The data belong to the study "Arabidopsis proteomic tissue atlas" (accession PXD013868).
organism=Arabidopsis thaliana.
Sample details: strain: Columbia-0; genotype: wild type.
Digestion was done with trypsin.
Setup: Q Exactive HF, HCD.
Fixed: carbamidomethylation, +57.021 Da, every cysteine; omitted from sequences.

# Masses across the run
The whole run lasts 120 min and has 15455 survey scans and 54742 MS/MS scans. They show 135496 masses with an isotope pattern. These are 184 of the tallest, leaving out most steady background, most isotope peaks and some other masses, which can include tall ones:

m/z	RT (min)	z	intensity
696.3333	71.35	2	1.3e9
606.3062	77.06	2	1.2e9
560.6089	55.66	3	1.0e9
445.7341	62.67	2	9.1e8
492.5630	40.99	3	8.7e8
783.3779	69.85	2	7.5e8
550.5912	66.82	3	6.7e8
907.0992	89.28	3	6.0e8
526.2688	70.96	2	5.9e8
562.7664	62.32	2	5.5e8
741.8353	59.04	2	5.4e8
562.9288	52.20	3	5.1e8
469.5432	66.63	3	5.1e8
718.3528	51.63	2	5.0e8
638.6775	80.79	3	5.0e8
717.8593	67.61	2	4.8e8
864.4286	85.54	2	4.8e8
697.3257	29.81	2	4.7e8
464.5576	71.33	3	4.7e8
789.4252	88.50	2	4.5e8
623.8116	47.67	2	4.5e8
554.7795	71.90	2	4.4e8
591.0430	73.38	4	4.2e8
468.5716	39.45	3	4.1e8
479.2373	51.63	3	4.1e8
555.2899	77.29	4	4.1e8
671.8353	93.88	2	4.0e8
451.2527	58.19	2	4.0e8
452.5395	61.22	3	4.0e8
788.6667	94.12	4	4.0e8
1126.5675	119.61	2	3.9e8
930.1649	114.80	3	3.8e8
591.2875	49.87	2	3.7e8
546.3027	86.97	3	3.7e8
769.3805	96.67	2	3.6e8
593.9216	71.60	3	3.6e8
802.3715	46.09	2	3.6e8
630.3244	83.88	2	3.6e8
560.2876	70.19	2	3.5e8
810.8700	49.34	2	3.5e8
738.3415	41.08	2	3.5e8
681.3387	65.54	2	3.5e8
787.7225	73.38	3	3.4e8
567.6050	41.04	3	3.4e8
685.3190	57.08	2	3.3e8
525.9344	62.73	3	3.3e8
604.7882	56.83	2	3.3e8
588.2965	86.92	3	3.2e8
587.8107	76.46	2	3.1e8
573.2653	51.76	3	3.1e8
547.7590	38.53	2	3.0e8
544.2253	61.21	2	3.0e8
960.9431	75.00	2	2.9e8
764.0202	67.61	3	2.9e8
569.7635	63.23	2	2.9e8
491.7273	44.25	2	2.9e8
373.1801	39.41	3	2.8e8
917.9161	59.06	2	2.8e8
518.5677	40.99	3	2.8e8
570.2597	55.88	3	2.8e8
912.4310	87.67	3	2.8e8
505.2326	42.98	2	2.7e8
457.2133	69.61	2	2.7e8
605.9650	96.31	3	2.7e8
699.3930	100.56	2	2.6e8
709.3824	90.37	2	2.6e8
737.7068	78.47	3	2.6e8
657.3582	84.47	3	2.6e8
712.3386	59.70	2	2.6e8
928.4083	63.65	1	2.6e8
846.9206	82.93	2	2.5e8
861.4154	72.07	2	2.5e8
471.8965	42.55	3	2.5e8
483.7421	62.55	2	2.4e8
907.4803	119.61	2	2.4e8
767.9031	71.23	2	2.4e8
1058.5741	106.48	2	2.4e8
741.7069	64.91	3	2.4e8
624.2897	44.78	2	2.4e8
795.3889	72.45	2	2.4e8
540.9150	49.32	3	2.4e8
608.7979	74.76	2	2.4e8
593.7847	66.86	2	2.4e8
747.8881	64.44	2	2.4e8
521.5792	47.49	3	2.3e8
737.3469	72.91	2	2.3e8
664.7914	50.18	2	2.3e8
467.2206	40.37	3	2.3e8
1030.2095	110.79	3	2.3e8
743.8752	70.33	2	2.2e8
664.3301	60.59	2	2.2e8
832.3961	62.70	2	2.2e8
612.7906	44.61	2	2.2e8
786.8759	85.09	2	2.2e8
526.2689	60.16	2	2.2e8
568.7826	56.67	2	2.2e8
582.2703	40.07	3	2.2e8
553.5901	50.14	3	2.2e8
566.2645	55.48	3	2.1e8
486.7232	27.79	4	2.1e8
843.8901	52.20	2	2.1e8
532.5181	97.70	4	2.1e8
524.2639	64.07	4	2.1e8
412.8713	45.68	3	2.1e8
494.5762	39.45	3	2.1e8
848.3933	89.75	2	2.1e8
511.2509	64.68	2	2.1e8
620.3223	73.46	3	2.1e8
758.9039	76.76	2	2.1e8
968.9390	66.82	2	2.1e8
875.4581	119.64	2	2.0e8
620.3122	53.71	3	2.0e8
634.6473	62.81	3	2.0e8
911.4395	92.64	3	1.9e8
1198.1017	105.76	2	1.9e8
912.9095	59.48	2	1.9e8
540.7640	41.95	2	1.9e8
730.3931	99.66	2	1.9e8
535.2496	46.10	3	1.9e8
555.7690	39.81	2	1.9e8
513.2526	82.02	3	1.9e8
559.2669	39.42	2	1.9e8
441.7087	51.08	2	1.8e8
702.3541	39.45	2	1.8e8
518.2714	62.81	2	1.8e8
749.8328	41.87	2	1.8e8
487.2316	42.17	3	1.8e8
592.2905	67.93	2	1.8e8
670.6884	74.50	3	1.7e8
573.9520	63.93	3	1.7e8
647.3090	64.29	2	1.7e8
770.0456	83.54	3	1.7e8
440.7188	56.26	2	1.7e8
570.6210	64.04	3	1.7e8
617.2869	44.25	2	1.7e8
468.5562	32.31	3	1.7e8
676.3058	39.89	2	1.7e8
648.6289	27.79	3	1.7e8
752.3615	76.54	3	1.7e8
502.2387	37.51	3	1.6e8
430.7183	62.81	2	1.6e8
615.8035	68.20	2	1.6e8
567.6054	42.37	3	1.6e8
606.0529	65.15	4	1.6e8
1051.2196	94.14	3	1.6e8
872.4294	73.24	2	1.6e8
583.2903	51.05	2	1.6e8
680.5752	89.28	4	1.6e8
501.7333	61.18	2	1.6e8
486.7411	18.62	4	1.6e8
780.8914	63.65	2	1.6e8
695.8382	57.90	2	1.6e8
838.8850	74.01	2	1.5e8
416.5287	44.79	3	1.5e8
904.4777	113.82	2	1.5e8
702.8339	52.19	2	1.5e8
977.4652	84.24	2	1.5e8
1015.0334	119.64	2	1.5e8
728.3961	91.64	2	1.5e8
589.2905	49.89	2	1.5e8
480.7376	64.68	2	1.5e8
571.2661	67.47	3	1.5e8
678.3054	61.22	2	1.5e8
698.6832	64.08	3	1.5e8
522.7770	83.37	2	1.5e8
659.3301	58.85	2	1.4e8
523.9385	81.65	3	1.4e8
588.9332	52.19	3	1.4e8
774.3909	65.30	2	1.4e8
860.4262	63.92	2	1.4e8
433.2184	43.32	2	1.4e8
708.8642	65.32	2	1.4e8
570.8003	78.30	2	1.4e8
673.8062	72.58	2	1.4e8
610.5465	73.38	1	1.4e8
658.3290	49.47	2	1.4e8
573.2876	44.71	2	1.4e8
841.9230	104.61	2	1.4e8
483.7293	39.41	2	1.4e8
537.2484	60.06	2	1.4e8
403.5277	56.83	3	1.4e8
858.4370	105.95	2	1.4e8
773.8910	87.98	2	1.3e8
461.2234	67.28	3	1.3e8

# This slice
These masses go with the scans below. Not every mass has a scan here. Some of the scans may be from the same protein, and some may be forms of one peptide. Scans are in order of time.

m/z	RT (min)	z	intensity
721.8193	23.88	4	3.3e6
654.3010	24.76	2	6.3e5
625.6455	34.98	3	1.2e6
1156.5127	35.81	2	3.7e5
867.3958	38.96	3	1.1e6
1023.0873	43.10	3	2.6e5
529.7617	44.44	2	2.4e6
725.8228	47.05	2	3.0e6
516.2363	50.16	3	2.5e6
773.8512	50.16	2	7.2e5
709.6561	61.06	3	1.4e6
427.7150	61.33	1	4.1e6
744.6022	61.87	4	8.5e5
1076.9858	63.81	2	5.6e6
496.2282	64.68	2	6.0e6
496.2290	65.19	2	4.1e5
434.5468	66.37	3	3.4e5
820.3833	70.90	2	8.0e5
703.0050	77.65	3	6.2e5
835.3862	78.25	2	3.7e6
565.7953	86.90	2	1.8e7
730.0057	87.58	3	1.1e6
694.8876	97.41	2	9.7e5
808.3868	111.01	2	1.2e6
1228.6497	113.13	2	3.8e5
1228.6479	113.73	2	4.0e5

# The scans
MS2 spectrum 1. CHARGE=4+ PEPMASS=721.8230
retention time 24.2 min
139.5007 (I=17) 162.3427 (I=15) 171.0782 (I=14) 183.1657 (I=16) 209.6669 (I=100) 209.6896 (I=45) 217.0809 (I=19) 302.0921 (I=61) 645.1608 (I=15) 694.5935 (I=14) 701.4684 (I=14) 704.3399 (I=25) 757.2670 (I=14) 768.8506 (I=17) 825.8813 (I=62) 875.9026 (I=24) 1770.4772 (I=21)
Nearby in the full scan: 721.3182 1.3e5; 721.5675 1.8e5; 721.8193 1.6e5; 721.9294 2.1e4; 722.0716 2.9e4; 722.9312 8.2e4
Putative peptide: TDSENSAEGNQVNESSGEKTEAGEERK via the M+2 peak
Est. probability: 55%
Also possible: anything else (45%)
Protein: Probable methyltransferase PMT25 (At2g34300, Q0WT31), if the peptide is right
Assignments: 217.08 b2; 704.34 y13 2+; 768.85 y14 2+; 825.88 y15 2+

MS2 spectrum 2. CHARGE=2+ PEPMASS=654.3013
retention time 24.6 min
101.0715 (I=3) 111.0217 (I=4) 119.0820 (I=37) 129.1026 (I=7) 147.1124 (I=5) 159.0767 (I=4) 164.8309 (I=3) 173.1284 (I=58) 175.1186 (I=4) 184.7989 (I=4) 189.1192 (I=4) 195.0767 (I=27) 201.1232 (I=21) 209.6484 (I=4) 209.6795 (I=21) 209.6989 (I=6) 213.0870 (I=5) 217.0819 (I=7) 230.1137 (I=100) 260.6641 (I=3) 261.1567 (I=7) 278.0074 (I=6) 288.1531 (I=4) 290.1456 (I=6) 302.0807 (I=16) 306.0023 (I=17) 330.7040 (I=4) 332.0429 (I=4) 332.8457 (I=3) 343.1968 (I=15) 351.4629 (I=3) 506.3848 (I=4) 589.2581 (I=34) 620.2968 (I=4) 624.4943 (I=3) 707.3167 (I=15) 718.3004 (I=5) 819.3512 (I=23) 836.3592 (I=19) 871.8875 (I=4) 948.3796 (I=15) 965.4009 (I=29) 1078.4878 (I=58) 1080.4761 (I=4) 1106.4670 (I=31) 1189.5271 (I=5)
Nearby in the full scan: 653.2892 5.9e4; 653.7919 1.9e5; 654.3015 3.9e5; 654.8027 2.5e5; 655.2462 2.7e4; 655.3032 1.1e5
Putative peptide: TQLEESTEENK
Est. probability: 99%
Protein: Probable methyltransferase PMT25 (At2g34300, Q0WT31)
Assignments: 101.07 Q immonium; 129.10 y1-H2O; 147.11 y1; 213.09 b2-NH3; 217.08 internal ES; 230.11 b2; 261.16 y2; 343.20 b3; 620.30 y5; 707.32 y6; 836.36 y7; 948.38 y8-NH3; 965.40 y8; 1078.49 y9; 1189.53 y10-NH3
Probably co-isolated: TVSAETEPSDDR, charge 2, m/z 653.79; its peaks: 175.12 y1; 201.12 b2; 288.15 b3; 290.15 y2; 589.26 y5; 718.30 y6; 819.35 y7

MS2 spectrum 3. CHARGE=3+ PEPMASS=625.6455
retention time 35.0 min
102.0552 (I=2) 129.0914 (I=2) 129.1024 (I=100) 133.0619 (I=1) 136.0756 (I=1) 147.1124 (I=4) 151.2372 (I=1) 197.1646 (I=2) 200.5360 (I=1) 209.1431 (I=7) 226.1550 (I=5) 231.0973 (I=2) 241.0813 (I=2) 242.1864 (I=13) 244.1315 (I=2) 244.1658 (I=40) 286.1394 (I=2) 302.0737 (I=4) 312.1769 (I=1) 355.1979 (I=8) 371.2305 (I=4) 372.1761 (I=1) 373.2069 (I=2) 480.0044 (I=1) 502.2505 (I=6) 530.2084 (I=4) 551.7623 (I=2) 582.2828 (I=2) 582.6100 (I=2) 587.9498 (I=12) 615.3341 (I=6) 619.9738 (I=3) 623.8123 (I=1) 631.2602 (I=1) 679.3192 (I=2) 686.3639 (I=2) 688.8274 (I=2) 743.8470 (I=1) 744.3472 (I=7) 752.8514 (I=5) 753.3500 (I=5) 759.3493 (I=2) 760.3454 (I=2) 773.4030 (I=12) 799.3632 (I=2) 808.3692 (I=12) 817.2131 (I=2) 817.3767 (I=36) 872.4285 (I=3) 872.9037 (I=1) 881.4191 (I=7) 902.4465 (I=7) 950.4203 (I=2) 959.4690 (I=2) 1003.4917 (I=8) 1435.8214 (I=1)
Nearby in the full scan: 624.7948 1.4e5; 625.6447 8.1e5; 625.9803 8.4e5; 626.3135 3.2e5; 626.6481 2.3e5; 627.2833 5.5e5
Putative peptide: IKEEEDKTESALEEPK
Est. probability: 99%
Protein: Probable protein phosphatase 2C 36 (PLL3, Q9SR24)
Assignments: 102.06 E immonium; 129.10 y1-H2O; 147.11 y1; 226.16 y2-H2O; 231.10 internal TE; 242.19 b2; 244.17 y2; 355.20 y3-H2O; 371.23 b3; 372.18 internal LEE; 373.21 y3; 502.25 y4; 551.76 b9 2+; 587.95 y15 3+; 615.33 y5; 619.97 p-NH3 3+; 623.81 y11 2+; 679.32 y12-H2O 2+; 686.36 y6; 743.85 y13-H2O 2+; 744.35 b6; 752.85 y13 2+; 753.35 y13 2+ isotope; 773.40 y7; 808.37 y14-H2O 2+; 817.38 y14 2+; 872.43 b7; 872.90 y15-NH3 2+; 881.42 y15 2+; 902.45 y8; 1003.49 y9

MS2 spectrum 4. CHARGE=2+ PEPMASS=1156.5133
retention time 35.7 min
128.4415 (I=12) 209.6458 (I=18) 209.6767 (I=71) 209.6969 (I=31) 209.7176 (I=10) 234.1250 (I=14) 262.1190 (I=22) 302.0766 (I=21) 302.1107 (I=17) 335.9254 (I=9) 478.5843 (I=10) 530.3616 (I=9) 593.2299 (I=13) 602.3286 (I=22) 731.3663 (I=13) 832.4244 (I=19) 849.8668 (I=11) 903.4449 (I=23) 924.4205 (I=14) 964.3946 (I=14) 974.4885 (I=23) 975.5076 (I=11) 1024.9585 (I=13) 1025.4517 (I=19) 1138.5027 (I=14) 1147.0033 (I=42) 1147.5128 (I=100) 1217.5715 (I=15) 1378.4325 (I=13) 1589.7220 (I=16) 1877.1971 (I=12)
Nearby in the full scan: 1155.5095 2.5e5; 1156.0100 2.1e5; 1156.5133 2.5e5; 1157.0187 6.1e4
Putative peptide: NFSDEKNEENEAATENNQVK via the M+2 peak
Est. probability: 99%
Protein: Probable methyltransferase PMT25 (At2g34300, Q0WT31)
Assignments: 234.13 a2; 262.12 b2; 593.23 b5; 602.33 y5; 731.37 y6; 832.42 y7; 903.44 y8; 964.39 b8; 974.49 y9; 1024.96 y18 2+; 1025.45 y18 2+ isotope; 1147.00 p-NH3 2+; 1147.51 p-NH3 2+ isotope; 1217.57 y11; 1589.72 y14

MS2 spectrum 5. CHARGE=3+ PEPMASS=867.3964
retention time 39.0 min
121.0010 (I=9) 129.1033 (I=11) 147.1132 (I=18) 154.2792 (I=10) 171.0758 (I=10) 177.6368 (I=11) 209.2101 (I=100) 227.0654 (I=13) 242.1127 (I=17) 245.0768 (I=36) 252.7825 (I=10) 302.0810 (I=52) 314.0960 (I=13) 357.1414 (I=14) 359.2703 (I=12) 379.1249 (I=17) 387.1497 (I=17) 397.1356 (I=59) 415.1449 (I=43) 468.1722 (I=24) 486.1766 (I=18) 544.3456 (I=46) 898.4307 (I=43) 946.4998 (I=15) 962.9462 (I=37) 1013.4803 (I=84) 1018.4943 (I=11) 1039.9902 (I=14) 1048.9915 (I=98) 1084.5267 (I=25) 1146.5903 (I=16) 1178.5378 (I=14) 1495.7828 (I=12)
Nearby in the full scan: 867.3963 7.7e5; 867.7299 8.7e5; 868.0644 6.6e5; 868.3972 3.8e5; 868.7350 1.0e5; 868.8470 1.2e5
Putative peptide: EDSTAATESNSHSHSLEASDGQIVK
Est. probability: 90%
Protein: Heat stress transcription factor A-1a (HSFA1A, P41151)
Assignments: 129.10 y1-H2O; 147.11 y1; 227.07 b2-H2O; 245.08 b2; 314.10 b3-H2O; 359.27 y3; 415.14 b4-H2O; 486.18 b5-H2O; 544.35 y5; 898.43 y17 2+; 946.50 y9; 962.95 y18 2+; 1013.48 y19 2+; 1039.99 y20-H2O 2+; 1048.99 y20 2+; 1084.53 y21 2+; 1146.59 y11; 1178.54 y23 2+

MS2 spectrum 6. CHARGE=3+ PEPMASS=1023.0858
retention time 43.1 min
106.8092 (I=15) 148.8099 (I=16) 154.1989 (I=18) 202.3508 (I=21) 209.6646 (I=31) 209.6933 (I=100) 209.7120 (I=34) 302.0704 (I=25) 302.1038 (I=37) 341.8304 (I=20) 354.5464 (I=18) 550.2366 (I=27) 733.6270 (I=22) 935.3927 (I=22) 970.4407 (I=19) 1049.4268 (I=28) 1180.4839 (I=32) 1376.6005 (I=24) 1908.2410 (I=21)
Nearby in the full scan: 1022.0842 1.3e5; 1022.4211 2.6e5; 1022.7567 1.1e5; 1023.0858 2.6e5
Putative peptide: QSTVEHASDSDQENCPVMNGNDVACGSR via the M+3 peak
Est. probability: 45%
Also possible: QSTVEHASDSDQEN(deam)CPVMNGNDVACGSR via the M+2 peak (10%); anything else (45%)
Protein: Probable protein phosphatase 2C 36 (PLL3, Q9SR24), if the peptide is right
Assignments for the first candidate: 550.24 y5; 935.39 y9; 1049.43 y10; 1180.48 y11; 1376.60 y13

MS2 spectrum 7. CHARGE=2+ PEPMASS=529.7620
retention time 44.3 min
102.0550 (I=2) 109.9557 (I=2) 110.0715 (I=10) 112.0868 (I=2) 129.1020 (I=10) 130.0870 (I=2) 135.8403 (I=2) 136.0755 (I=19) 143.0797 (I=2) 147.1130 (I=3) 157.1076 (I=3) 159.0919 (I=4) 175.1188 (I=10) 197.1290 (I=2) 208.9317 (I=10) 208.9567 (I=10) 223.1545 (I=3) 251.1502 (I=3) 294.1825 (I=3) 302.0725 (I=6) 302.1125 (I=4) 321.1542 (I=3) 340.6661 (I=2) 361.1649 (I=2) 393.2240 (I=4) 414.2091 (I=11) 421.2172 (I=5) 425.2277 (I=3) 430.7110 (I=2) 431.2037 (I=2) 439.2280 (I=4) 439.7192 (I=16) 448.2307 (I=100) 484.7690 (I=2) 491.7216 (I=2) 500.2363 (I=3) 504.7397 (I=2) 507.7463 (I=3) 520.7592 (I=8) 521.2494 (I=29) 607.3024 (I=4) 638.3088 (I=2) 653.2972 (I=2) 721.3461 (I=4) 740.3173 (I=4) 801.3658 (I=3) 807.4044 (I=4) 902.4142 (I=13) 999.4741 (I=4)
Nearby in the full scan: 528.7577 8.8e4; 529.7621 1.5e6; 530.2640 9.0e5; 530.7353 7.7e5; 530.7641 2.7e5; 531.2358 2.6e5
Putative peptide: RTYWNRY
Est. probability: 99%
Protein: Probable mitochondrial-processing peptidase subunit beta, mitochondrial (MPPbeta, Q42290)
Assignments: 112.09 R-NH3 immonium; 136.08 Y immonium; 159.09 W immonium; 321.15 y2-NH3; 393.22 a3; 421.22 b3; 430.71 b6-NH3 2+; 439.23 b6 2+; 520.76 p-H2O 2+; 521.25 p-NH3 2+; 607.30 b4; 638.31 y4; 721.35 b5; 801.37 y5; 902.41 y6

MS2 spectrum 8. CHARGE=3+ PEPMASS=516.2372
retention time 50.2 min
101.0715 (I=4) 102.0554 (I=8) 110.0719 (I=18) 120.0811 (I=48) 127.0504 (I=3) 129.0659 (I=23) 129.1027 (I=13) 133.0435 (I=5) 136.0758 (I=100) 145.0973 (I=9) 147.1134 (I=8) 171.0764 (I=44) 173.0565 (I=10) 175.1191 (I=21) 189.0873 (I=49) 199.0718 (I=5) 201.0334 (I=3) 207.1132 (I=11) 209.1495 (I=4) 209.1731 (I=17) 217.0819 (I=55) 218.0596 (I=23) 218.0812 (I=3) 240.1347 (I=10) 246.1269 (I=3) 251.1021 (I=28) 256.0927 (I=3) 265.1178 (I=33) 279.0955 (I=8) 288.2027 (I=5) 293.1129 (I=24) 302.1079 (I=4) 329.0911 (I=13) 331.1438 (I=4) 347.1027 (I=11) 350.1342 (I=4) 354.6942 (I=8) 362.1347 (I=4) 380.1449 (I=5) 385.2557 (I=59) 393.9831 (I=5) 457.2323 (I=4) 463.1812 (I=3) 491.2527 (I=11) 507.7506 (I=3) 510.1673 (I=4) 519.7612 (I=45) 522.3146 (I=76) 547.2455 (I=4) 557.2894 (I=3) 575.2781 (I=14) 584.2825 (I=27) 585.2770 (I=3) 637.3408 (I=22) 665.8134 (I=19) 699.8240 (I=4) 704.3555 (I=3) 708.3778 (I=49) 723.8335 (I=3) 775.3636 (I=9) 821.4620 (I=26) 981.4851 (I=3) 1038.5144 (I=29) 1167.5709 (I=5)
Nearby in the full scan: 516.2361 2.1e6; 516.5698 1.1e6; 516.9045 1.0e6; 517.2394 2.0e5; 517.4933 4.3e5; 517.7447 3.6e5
Putative peptide: TDYEGCIADHPIR
Est. probability: 99%
Protein: Early nodulin-like protein 17 (ENODL17, Q39131)
Assignments: 102.06 E immonium; 110.07 H immonium; 133.04 C(cam) immonium; 136.08 Y immonium; 175.12 y1; 189.09 a2; 199.07 b2-H2O; 217.08 b2; 218.06 internal GC; 251.10 internal DY-CO; 265.12 internal YE-CO; 279.10 internal DY; 288.20 y2; 293.11 internal YE; 329.09 internal EGC-H2O; 331.14 internal GCI; 347.10 internal EGC; 350.13 internal YEG; 354.69 y6 2+; 362.13 b3-H2O; 380.14 b3; 385.26 y3; 491.25 y8 2+; 510.17 internal YEGC; 519.76 y9 2+; 522.31 y4; 575.28 y10-H2O 2+; 584.28 y10 2+; 637.34 y5; 665.81 y11 2+; 708.38 y6; 821.46 y7; 981.49 y8; 1038.51 y9

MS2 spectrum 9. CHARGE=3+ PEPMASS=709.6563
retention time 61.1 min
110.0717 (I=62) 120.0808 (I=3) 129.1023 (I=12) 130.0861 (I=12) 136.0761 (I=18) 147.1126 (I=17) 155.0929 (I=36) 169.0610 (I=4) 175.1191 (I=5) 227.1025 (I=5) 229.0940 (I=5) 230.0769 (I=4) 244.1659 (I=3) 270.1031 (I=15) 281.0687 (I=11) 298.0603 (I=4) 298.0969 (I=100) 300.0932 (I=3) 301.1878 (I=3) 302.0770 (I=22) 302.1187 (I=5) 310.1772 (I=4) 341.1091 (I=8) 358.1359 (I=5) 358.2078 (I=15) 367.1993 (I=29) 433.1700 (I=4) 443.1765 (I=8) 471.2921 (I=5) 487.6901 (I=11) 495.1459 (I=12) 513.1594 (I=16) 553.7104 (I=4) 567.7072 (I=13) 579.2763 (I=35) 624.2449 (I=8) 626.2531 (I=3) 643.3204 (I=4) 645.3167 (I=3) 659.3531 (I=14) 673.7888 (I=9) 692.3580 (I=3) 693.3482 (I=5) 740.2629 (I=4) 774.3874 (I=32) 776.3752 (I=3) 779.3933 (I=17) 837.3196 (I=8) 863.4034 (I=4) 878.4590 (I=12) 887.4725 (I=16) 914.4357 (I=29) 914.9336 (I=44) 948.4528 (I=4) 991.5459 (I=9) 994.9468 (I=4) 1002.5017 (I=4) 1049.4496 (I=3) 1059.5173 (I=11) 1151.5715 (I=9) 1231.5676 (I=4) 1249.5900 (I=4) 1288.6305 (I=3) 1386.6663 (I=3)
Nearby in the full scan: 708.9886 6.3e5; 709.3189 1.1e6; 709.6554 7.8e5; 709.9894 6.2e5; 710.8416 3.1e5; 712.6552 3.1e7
Putative peptide: HCPEESPHCLVSLPDGYK via the M+2 peak
Est. probability: 99%
Protein: Probable methyltransferase PMT25 (At2g34300, Q0WT31)
Assignments: 110.07 H immonium; 129.10 y1-H2O; 130.09 y1-NH3; 136.08 Y immonium; 147.11 y1; 227.10 internal PE; 270.10 a2; 298.10 b2; 310.18 y2; 367.20 y3; 433.17 internal PDGY; 443.18 internal PEES; 487.69 b8 2+; 567.71 b9 2+; 579.28 y5; 624.24 b10 2+; 673.79 b11 2+; 692.36 y6; 693.35 y12 2+; 740.26 b6; 779.39 y7; 837.32 b7; 878.46 y8; 914.44 y16 2+; 914.93 y16 2+ isotope; 991.55 y9; 1151.57 y10; 1288.63 y11

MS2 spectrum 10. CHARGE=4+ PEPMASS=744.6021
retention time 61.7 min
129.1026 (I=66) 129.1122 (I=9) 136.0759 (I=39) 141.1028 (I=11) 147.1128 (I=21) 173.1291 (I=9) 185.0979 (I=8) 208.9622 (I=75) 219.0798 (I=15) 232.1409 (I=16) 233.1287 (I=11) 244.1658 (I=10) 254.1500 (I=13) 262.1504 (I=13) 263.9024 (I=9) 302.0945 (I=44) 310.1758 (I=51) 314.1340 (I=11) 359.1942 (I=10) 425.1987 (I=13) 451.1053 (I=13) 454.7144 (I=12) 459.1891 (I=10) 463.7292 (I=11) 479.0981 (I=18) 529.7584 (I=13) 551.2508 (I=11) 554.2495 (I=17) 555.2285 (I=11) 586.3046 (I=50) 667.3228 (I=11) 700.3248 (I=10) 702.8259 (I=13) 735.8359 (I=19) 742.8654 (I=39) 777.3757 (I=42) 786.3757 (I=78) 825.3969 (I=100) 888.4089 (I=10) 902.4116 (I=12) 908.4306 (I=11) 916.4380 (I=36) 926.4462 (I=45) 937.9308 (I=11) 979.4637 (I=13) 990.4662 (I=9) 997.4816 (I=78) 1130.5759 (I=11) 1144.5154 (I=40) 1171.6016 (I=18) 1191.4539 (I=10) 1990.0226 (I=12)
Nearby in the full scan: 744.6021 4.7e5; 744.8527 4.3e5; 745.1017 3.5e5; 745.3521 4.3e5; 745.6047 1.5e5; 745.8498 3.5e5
Putative peptide: KTEQVKDNDLPTDSPYM(ox)ATGTLEDYK
Est. probability: 99%
Protein: hypothetical protein (AT9943_LOCUS7455, A0A7G2E8B7)
Assignments: 129.10 y1-H2O; 136.08 Y immonium; 147.11 y1; 219.08 internal M(ox)A; 310.18 y2; 314.13 internal PTD; 359.19 b3; 425.20 y3; 454.71 y8-H2O 2+; 463.73 y8 2+; 529.76 b9 2+; 554.25 y4; 586.30 b10 2+; 667.32 y5; 702.83 y12 2+; 742.87 b13 2+; 777.38 b14-H2O 2+; 786.38 b14 2+; 825.40 y7; 908.43 y8-H2O; 916.44 b16 2+; 926.45 y8; 979.46 y9-H2O; 997.48 y9; 1144.52 y10; 1171.60 b10

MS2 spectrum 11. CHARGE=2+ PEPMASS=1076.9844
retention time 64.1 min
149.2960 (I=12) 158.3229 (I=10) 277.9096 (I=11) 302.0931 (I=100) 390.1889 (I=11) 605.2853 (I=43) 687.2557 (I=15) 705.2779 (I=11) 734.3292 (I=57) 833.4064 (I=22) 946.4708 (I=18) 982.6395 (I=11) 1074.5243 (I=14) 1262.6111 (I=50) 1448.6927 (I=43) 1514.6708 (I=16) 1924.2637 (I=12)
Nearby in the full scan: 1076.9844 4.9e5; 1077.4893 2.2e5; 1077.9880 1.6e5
Putative peptide: ESSTGDGAWSTQLVESQNEK
Est. probability: 90%
Protein: Probable methyltransferase PMT25 (At2g34300, Q0WT31)
Assignments: 390.19 y3; 605.29 y5; 687.26 b8-H2O; 705.28 b8; 734.33 y6; 833.41 y7; 946.47 y8; 1074.52 y9; 1262.61 y11; 1448.69 y12

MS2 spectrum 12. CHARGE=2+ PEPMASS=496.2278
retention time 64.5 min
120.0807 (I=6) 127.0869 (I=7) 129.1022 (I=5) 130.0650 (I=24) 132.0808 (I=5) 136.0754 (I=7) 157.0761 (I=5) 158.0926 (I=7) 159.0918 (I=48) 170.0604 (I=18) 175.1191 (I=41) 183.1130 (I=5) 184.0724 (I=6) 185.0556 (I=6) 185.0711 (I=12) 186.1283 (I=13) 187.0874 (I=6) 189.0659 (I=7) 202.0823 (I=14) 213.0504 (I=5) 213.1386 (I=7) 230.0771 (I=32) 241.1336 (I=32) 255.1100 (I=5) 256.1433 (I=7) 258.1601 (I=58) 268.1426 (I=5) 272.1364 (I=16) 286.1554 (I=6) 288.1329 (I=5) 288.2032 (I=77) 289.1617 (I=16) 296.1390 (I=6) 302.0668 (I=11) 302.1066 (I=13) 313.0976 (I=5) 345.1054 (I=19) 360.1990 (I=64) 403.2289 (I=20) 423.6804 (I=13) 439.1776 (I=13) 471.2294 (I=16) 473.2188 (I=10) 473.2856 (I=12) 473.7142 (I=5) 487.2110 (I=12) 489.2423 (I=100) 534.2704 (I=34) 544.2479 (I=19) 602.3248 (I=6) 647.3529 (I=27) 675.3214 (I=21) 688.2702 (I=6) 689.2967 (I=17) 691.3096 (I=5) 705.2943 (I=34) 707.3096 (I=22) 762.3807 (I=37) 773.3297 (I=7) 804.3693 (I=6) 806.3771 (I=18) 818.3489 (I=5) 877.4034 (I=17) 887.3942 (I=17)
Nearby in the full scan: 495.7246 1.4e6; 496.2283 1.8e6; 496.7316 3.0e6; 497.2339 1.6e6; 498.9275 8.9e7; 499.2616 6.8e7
Putative peptide: NDDLMDLR
Est. probability: 99%
Protein: Uncharacterized protein (At1g19370, A0A654EG87)
Assignments: 158.09 y1-NH3; 175.12 y1; 202.08 a2; 213.05 b2-NH3; 230.08 b2; 288.20 y2; 345.11 b3; 403.23 y3; 534.27 y4; 647.35 y5; 762.38 y6; 877.40 y7

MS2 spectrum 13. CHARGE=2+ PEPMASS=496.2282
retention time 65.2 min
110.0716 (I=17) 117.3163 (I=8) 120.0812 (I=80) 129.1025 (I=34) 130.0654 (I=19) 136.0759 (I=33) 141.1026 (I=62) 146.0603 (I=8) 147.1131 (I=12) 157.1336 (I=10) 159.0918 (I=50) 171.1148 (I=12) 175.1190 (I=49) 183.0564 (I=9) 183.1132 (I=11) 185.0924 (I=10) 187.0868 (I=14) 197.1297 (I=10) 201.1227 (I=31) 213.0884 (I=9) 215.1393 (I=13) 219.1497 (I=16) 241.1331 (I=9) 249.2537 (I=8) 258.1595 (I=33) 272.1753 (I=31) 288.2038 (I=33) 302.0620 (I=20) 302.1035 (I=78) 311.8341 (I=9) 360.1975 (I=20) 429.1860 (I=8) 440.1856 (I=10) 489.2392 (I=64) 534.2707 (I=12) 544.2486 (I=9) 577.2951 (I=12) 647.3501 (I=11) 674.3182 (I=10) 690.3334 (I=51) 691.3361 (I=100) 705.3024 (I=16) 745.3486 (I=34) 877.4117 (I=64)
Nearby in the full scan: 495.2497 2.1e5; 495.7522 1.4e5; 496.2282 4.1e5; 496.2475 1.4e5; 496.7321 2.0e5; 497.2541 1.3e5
The same precursor as scan 12. Shared peaks include scan 12's y1, y2, y4, y5 and y7.
Putative peptide: NDDLMDLR
Est. probability: 98%
Protein: Uncharacterized protein (At1g19370, A0A654EG87)
Assignments: 175.12 y1; 288.20 y2; 534.27 y4; 647.35 y5; 745.35 y6-NH3; 877.41 y7

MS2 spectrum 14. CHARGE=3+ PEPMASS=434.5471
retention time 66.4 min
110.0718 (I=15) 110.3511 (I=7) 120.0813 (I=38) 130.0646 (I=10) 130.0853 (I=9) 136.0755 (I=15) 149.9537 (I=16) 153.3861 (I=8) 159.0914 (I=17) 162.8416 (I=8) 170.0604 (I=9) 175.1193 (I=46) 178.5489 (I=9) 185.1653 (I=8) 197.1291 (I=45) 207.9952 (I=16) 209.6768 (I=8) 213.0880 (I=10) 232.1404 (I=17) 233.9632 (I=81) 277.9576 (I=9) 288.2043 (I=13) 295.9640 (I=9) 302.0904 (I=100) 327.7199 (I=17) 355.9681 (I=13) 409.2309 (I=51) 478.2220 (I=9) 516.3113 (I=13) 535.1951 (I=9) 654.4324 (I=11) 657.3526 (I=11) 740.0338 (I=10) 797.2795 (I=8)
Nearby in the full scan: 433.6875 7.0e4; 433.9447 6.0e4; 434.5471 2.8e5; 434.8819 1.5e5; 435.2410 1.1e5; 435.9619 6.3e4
Putative peptide: unknown

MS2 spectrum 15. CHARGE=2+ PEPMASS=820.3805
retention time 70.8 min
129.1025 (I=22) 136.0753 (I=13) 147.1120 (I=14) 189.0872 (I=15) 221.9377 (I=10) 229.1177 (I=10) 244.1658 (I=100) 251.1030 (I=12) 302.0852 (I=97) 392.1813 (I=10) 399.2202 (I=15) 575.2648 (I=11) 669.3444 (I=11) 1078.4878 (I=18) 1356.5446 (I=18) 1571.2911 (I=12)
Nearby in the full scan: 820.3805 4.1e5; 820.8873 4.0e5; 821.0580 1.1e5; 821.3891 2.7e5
Putative peptide: LGIDYFNNQESDPK
Est. probability: 90%
Protein: Protein NUCLEOLAR COMPLEX ASSOCIATED 4 (NOC4, F4IMH3)
Assignments: 129.10 y1-H2O; 136.08 Y immonium; 147.11 y1; 229.12 internal ID; 244.17 y2; 392.18 internal IDY; 399.22 b4; 575.26 y5; 1078.49 y9; 1356.54 y11

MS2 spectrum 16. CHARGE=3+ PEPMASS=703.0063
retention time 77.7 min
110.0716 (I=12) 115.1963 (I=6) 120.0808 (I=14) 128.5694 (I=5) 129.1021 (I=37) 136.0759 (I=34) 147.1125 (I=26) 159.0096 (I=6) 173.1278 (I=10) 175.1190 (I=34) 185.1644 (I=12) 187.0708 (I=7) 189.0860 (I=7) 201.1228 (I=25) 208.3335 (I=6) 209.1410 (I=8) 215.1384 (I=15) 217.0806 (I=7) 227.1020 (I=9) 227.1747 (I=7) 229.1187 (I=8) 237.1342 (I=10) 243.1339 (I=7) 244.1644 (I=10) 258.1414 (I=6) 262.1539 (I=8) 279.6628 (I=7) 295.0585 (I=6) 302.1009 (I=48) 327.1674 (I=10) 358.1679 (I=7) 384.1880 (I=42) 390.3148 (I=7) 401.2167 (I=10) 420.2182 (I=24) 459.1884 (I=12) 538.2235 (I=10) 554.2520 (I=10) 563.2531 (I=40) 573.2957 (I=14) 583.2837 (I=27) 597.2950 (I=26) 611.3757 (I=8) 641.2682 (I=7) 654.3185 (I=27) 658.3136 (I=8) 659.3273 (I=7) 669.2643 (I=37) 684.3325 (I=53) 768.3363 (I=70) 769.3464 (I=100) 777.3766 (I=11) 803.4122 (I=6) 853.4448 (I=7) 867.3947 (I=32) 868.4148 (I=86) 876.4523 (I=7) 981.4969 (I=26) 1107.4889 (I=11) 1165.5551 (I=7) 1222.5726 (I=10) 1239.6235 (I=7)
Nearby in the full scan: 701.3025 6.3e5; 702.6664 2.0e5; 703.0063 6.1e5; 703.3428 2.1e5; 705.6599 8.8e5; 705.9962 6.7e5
Putative peptide: HVDGEMVVGNSLVDAYASSR via the M+1 peak
Est. probability: 99%
Protein: Pentatricopeptide repeat-containing protein At5g52850, chloroplastic (PCMP-H31, Q9FLX6)
Assignments: 110.07 H immonium; 136.08 Y immonium; 173.13 internal SL-CO; 175.12 y1; 187.07 internal GE; 201.12 internal SL; 209.14 a2; 237.13 b2; 262.15 y2; 420.22 y4; 538.22 b5; 554.25 b11-H2O 2+; 563.25 b11 2+; 583.28 y5; 641.27 a6; 654.32 y6; 669.26 b6; 768.34 b7; 769.35 y7; 867.39 b8; 868.41 y8; 981.50 y9; 1107.49 b11-H2O; 1165.56 y11-NH3; 1222.57 y12-NH3

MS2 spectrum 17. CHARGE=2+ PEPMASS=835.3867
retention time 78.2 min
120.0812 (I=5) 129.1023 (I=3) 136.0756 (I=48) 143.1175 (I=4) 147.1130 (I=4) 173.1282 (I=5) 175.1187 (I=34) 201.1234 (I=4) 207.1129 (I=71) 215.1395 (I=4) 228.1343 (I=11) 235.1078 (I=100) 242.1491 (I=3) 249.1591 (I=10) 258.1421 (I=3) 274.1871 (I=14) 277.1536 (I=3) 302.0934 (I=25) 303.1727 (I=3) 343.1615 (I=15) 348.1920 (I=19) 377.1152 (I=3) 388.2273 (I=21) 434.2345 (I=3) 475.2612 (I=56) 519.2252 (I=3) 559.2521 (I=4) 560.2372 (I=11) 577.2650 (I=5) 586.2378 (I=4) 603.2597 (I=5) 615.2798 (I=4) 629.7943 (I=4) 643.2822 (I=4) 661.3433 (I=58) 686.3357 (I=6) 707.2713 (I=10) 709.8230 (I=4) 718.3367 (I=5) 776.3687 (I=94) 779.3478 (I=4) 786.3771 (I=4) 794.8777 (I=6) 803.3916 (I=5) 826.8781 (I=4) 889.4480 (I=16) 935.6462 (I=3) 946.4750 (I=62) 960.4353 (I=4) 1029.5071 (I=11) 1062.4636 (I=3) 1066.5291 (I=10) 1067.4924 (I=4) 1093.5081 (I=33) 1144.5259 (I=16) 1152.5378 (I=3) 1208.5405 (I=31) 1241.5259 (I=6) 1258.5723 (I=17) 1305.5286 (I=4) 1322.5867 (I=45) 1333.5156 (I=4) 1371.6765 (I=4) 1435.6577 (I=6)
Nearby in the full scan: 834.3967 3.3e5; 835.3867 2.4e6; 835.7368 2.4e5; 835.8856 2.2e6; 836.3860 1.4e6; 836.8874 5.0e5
Putative peptide: AYLNDM(ox)GIDWSNVR
Est. probability: 99%
Protein: Probable methyltransferase PMT25 (At2g34300, Q0WT31)
Assignments: 136.08 Y immonium; 175.12 y1; 207.11 a2; 228.13 internal LN; 235.11 b2; 249.16 internal YL-CO; 274.19 y2; 277.15 internal YL; 343.16 internal LND; 348.19 b3; 377.12 internal NDM(ox); 388.23 y3; 475.26 y4; 559.25 b5-H2O; 560.24 b5-NH3; 577.27 b5; 661.34 y5; 686.34 y12-CH4SO 2+; 707.27 b6-NH3; 709.82 y12-NH3 2+; 718.34 y12 2+; 776.37 y6; 803.39 p-CH4SO 2+; 826.88 p-NH3 2+; 889.45 y7; 946.48 y8; 1029.51 y9-CH4SO; 1093.51 y9; 1208.54 y10; 1322.59 y11; 1435.66 y12

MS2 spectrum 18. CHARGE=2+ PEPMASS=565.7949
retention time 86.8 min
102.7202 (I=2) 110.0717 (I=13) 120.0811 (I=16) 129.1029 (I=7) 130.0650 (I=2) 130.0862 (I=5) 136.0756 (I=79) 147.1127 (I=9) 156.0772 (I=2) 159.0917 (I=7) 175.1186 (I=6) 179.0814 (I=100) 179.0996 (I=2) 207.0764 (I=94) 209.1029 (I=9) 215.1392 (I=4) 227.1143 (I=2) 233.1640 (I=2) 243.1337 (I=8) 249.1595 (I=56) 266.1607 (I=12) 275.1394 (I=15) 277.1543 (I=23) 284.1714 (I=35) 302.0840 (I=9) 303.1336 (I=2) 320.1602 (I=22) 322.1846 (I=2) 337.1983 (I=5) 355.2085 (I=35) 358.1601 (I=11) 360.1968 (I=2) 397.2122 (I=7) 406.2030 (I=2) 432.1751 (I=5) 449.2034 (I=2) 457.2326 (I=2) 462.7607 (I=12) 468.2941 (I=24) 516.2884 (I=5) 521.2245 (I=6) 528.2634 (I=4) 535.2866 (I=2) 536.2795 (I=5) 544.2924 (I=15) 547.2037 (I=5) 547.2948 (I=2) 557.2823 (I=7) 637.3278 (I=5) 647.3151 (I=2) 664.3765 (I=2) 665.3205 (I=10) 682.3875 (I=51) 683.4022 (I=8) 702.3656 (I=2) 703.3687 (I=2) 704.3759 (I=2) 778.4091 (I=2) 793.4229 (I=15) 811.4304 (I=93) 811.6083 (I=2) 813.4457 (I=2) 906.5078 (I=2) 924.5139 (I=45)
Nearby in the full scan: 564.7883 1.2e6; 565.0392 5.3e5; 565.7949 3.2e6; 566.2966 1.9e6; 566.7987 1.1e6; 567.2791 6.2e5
Putative peptide: (carb)-YLEDVIAHK
Est. probability: 75%
Also possible: anything else (25%)
Protein: Large ribosomal subunit protein uL22z (RPL17A, Q93VI3) (or a close relative), if the peptide is right
Assignments: 110.07 H immonium; 129.10 y1-H2O; 130.09 y1-NH3; 136.08 Y immonium; 147.11 y1; 179.08 a1; 207.08 b1; 209.10 internal AH; 215.14 internal LE-CO; 243.13 internal LE; 266.16 y2-H2O; 284.17 y2; 320.16 b2; 322.18 internal IAH; 337.20 y3-H2O; 355.21 y3; 358.16 internal LED; 397.21 y7-H2O 2+; 449.20 b3; 457.23 internal LEDV; 462.76 y8 2+; 468.29 y4; 557.28 p-NH3 2+; 664.38 y6-H2O; 682.39 y6; 793.42 y7-H2O; 811.43 y7; 906.51 y8-H2O; 924.51 y8

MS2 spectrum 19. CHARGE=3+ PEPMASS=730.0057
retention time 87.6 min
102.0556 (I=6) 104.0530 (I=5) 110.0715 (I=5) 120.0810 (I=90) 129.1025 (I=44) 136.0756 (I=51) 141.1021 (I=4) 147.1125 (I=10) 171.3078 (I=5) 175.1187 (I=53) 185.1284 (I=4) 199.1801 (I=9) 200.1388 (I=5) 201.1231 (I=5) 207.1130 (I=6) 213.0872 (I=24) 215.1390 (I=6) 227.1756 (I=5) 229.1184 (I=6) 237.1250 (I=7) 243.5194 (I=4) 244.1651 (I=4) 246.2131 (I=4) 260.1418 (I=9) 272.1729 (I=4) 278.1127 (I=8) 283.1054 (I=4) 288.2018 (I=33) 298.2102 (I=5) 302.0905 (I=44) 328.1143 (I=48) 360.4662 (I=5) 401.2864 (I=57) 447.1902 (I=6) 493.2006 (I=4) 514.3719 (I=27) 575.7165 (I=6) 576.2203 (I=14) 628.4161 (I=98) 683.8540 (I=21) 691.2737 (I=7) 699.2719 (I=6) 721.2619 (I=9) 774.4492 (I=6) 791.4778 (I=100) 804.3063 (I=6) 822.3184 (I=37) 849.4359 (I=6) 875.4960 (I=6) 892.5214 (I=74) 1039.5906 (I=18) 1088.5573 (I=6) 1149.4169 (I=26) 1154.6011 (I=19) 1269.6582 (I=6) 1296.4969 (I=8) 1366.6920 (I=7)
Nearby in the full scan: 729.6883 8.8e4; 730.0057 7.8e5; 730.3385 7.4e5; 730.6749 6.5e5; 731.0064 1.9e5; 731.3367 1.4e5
Putative peptide: MKEDGCTPDDFTYNILIR
Est. probability: 98%
Protein: Pentatricopeptide repeat-containing protein At3g22470, mitochondrial (At3g22470, Q6NQ83)
Assignments: 102.06 E immonium; 104.05 M immonium; 120.08 F immonium; 136.08 Y immonium; 175.12 y1; 199.18 internal IL-CO; 213.09 internal PD; 227.18 internal IL; 260.14 b2; 278.11 internal YN; 288.20 y2; 328.11 internal PDD; 401.29 y3; 514.37 y4; 628.42 y5; 683.85 y11 2+; 699.27 b12 2+; 721.26 b6; 774.45 y6-NH3; 791.48 y6; 804.31 b7-H2O; 822.32 b7; 875.50 y7-NH3; 892.52 y7; 1039.59 y8; 1149.42 b10; 1154.60 y9; 1269.66 y10; 1296.50 b11; 1366.69 y11

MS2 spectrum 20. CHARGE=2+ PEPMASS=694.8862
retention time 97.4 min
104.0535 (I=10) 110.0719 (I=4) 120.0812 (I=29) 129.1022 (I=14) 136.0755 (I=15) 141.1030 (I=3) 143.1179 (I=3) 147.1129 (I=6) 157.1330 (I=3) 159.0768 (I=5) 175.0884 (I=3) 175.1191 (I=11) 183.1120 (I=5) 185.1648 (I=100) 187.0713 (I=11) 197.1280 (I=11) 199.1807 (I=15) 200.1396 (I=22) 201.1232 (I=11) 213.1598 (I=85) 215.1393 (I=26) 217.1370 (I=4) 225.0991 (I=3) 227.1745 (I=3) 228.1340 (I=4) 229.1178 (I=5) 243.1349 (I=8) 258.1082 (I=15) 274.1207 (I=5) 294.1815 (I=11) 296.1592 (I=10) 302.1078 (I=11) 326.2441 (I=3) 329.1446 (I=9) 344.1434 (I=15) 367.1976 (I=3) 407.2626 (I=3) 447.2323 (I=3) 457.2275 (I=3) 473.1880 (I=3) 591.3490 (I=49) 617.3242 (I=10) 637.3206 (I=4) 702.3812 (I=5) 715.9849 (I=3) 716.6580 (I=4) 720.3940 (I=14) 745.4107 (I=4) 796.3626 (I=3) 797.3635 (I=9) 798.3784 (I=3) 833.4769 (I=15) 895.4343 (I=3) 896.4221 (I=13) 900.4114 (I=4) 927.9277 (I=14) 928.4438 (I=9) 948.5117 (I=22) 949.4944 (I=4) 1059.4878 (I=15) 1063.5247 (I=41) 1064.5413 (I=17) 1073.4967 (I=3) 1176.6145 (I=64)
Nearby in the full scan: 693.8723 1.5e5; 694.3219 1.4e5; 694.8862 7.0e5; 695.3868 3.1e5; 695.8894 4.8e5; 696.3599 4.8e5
Putative peptide: IVIDDIEPSIFK
Est. probability: 99%
Protein: BTB/POZ and MATH domain-containing protein 3 (BPM3, O22286)
Assignments: 120.08 F immonium; 129.10 y1-H2O; 147.11 y1; 183.11 internal SI-H2O; 185.16 a2; 201.12 internal SI; 213.16 b2; 215.14 internal IE-CO; 229.12 internal ID; 243.13 internal IE; 294.18 y2; 326.24 b3; 344.14 internal IDD; 407.26 y3; 457.23 internal IDDI; 473.19 internal DDIE; 591.35 y5; 702.38 y6-H2O; 720.39 y6; 833.48 y7; 948.51 y8; 1063.52 y9; 1176.61 y10

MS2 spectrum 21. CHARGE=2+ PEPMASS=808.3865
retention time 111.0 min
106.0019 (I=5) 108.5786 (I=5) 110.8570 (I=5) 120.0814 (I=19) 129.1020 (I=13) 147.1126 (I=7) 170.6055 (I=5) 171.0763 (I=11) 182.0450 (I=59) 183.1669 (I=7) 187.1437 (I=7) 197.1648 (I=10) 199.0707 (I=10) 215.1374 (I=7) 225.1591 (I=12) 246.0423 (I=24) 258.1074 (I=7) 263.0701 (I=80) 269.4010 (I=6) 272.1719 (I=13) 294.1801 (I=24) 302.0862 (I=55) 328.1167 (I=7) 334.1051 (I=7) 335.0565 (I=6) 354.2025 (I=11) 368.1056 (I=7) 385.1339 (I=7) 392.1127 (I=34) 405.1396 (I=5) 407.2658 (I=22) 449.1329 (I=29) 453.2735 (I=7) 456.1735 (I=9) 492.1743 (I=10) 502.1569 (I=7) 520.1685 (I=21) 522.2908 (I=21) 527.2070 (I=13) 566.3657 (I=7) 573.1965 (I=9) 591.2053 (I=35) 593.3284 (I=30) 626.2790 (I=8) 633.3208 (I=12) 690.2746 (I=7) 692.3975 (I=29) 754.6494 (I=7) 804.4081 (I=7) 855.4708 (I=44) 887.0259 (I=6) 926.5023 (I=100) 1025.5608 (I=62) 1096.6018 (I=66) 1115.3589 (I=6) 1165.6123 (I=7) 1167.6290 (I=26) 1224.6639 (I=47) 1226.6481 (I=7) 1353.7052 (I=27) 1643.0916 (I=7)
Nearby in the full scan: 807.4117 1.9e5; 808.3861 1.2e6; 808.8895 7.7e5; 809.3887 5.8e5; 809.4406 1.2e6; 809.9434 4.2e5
Putative peptide: DM(ox)EGAAVAYVADIFK
Est. probability: 99%
Protein: 5'-methylthioadenosine/S-adenosylhomocysteine nucleosidase (MTN2, Q7XA67)
Assignments: 120.08 F immonium; 129.10 y1-H2O; 147.11 y1; 199.07 b2-CH4SO; 258.11 internal EGA; 263.07 b2; 294.18 y2; 334.11 internal M(ox)EG; 385.13 b4-CH4SO; 392.11 b3; 407.27 y3; 449.13 b4; 456.17 b5-CH4SO; 492.17 a5; 502.16 b5-H2O; 520.17 b5; 522.29 y4; 527.21 b6-CH4SO; 573.20 b6-H2O; 591.21 b6; 593.33 y5; 626.28 b7-CH4SO; 690.27 b7; 692.40 y6; 855.47 y7; 926.50 y8; 1025.56 y9; 1096.60 y10; 1167.63 y11; 1224.66 y12; 1353.71 y13

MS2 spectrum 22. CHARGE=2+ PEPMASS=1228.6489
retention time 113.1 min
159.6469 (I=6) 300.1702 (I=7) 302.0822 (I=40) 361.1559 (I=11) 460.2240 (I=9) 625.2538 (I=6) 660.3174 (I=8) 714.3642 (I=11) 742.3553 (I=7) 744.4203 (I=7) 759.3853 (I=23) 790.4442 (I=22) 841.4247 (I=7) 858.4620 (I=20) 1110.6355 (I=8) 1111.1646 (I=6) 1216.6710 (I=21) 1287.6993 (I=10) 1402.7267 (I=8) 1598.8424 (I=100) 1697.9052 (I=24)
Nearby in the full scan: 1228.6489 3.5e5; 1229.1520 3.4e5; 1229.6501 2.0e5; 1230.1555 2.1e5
Putative peptide: LWVM(ox)NVVPVDAPDTLPIIYER
Est. probability: 90%
Protein: Probable methyltransferase PMT25 (At2g34300, Q0WT31)
Assignments: 300.17 b2; 361.16 internal VM(ox)N; 460.22 internal VM(ox)NV; 660.32 b5; 742.36 b6-NH3; 759.39 b6; 790.44 y6; 841.42 b7-NH3; 858.46 b7; 1216.67 y10; 1287.70 y11; 1402.73 y12; 1598.84 y14; 1697.91 y15

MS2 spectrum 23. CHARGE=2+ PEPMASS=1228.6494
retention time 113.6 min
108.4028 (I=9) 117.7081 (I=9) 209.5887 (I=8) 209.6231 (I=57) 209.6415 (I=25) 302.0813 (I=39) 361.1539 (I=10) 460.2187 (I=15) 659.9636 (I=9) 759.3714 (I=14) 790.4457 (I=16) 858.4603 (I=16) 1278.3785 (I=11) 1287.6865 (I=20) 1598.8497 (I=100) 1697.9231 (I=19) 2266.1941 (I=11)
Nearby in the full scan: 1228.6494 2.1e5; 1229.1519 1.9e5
The same precursor as scan 22. The peaks in common include that scan's b6, b7, y6, y11, y14 and y15.
Putative peptide: LWVM(ox)NVVPVDAPDTLPIIYER
Est. probability: 60%
Also possible: anything else (40%)
Protein: Probable methyltransferase PMT25 (At2g34300, Q0WT31), if the peptide is right
Assignments: 361.15 internal VM(ox)N; 759.37 b6; 790.45 y6; 858.46 b7; 1287.69 y11; 1598.85 y14; 1697.92 y15

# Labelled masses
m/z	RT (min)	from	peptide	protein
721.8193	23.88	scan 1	TDSENSAEGNQVNESSGEKTEAGEERK via the M+2 peak (uncertain)	At2g34300, if the peptide is right
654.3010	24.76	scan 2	TQLEESTEENK	At2g34300
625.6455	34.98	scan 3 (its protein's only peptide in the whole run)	IKEEEDKTESALEEPK	PLL3 (rests on one peptide)
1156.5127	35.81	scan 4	NFSDEKNEENEAATENNQVK via the M+2 peak	At2g34300
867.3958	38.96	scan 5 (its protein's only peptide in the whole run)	EDSTAATESNSHSHSLEASDGQIVK	HSFA1A (rests on one peptide)
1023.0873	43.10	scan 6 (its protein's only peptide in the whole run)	QSTVEHASDSDQENCPVMNGNDVACGSR via the M+3 peak (only a guess)	PLL3, if the peptide is right (rests on one peptide)
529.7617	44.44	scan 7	RTYWNRY	MPPbeta
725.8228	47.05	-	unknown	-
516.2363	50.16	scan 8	TDYEGCIADHPIR	ENODL17
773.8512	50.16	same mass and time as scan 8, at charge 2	TDYEGCIADHPIR	ENODL17
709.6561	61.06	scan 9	HCPEESPHCLVSLPDGYK via the M+2 peak	At2g34300
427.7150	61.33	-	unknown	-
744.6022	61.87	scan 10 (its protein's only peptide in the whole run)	KTEQVKDNDLPTDSPYM(ox)ATGTLEDYK	hypothetical protein (A0A7G2E8B7) (rests on one peptide)
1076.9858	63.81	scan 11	ESSTGDGAWSTQLVESQNEK	At2g34300
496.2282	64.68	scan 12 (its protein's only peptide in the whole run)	NDDLMDLR	Uncharacterized protein (A0A654EG87) (rests on one peptide)
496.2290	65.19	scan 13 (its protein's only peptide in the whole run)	NDDLMDLR	Uncharacterized protein (A0A654EG87) (rests on one peptide)
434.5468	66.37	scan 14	unknown	-
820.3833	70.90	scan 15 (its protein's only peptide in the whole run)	LGIDYFNNQESDPK	NOC4 (rests on one peptide)
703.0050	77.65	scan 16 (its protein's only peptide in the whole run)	HVDGEMVVGNSLVDAYASSR via the M+1 peak	PCMP-H31 (rests on one peptide)
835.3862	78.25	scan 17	AYLNDM(ox)GIDWSNVR	At2g34300
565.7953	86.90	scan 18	(carb)-YLEDVIAHK (uncertain)	RPL17A (or a close relative), if the peptide is right
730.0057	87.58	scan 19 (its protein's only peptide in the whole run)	MKEDGCTPDDFTYNILIR	At3g22470 (rests on one peptide)
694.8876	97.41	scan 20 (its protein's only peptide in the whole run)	IVIDDIEPSIFK	BPM3 (rests on one peptide)
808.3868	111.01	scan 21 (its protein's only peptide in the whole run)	DM(ox)EGAAVAYVADIFK	MTN2 (rests on one peptide)
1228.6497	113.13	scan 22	LWVM(ox)NVVPVDAPDTLPIIYER	At2g34300
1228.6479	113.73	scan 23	LWVM(ox)NVVPVDAPDTLPIIYER (uncertain)	At2g34300, if the peptide is right

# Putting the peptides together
- Scans 2, 4, 9, 11, 17 and 22: 6 peptides of Probable methyltransferase PMT25 (At2g34300, Q0WT31). These scans cover residues 75-94, 154-164, 205-224, 276-293, 606-619 and 640-660 of its 770 residues. Scans 1 and 23 may belong here too.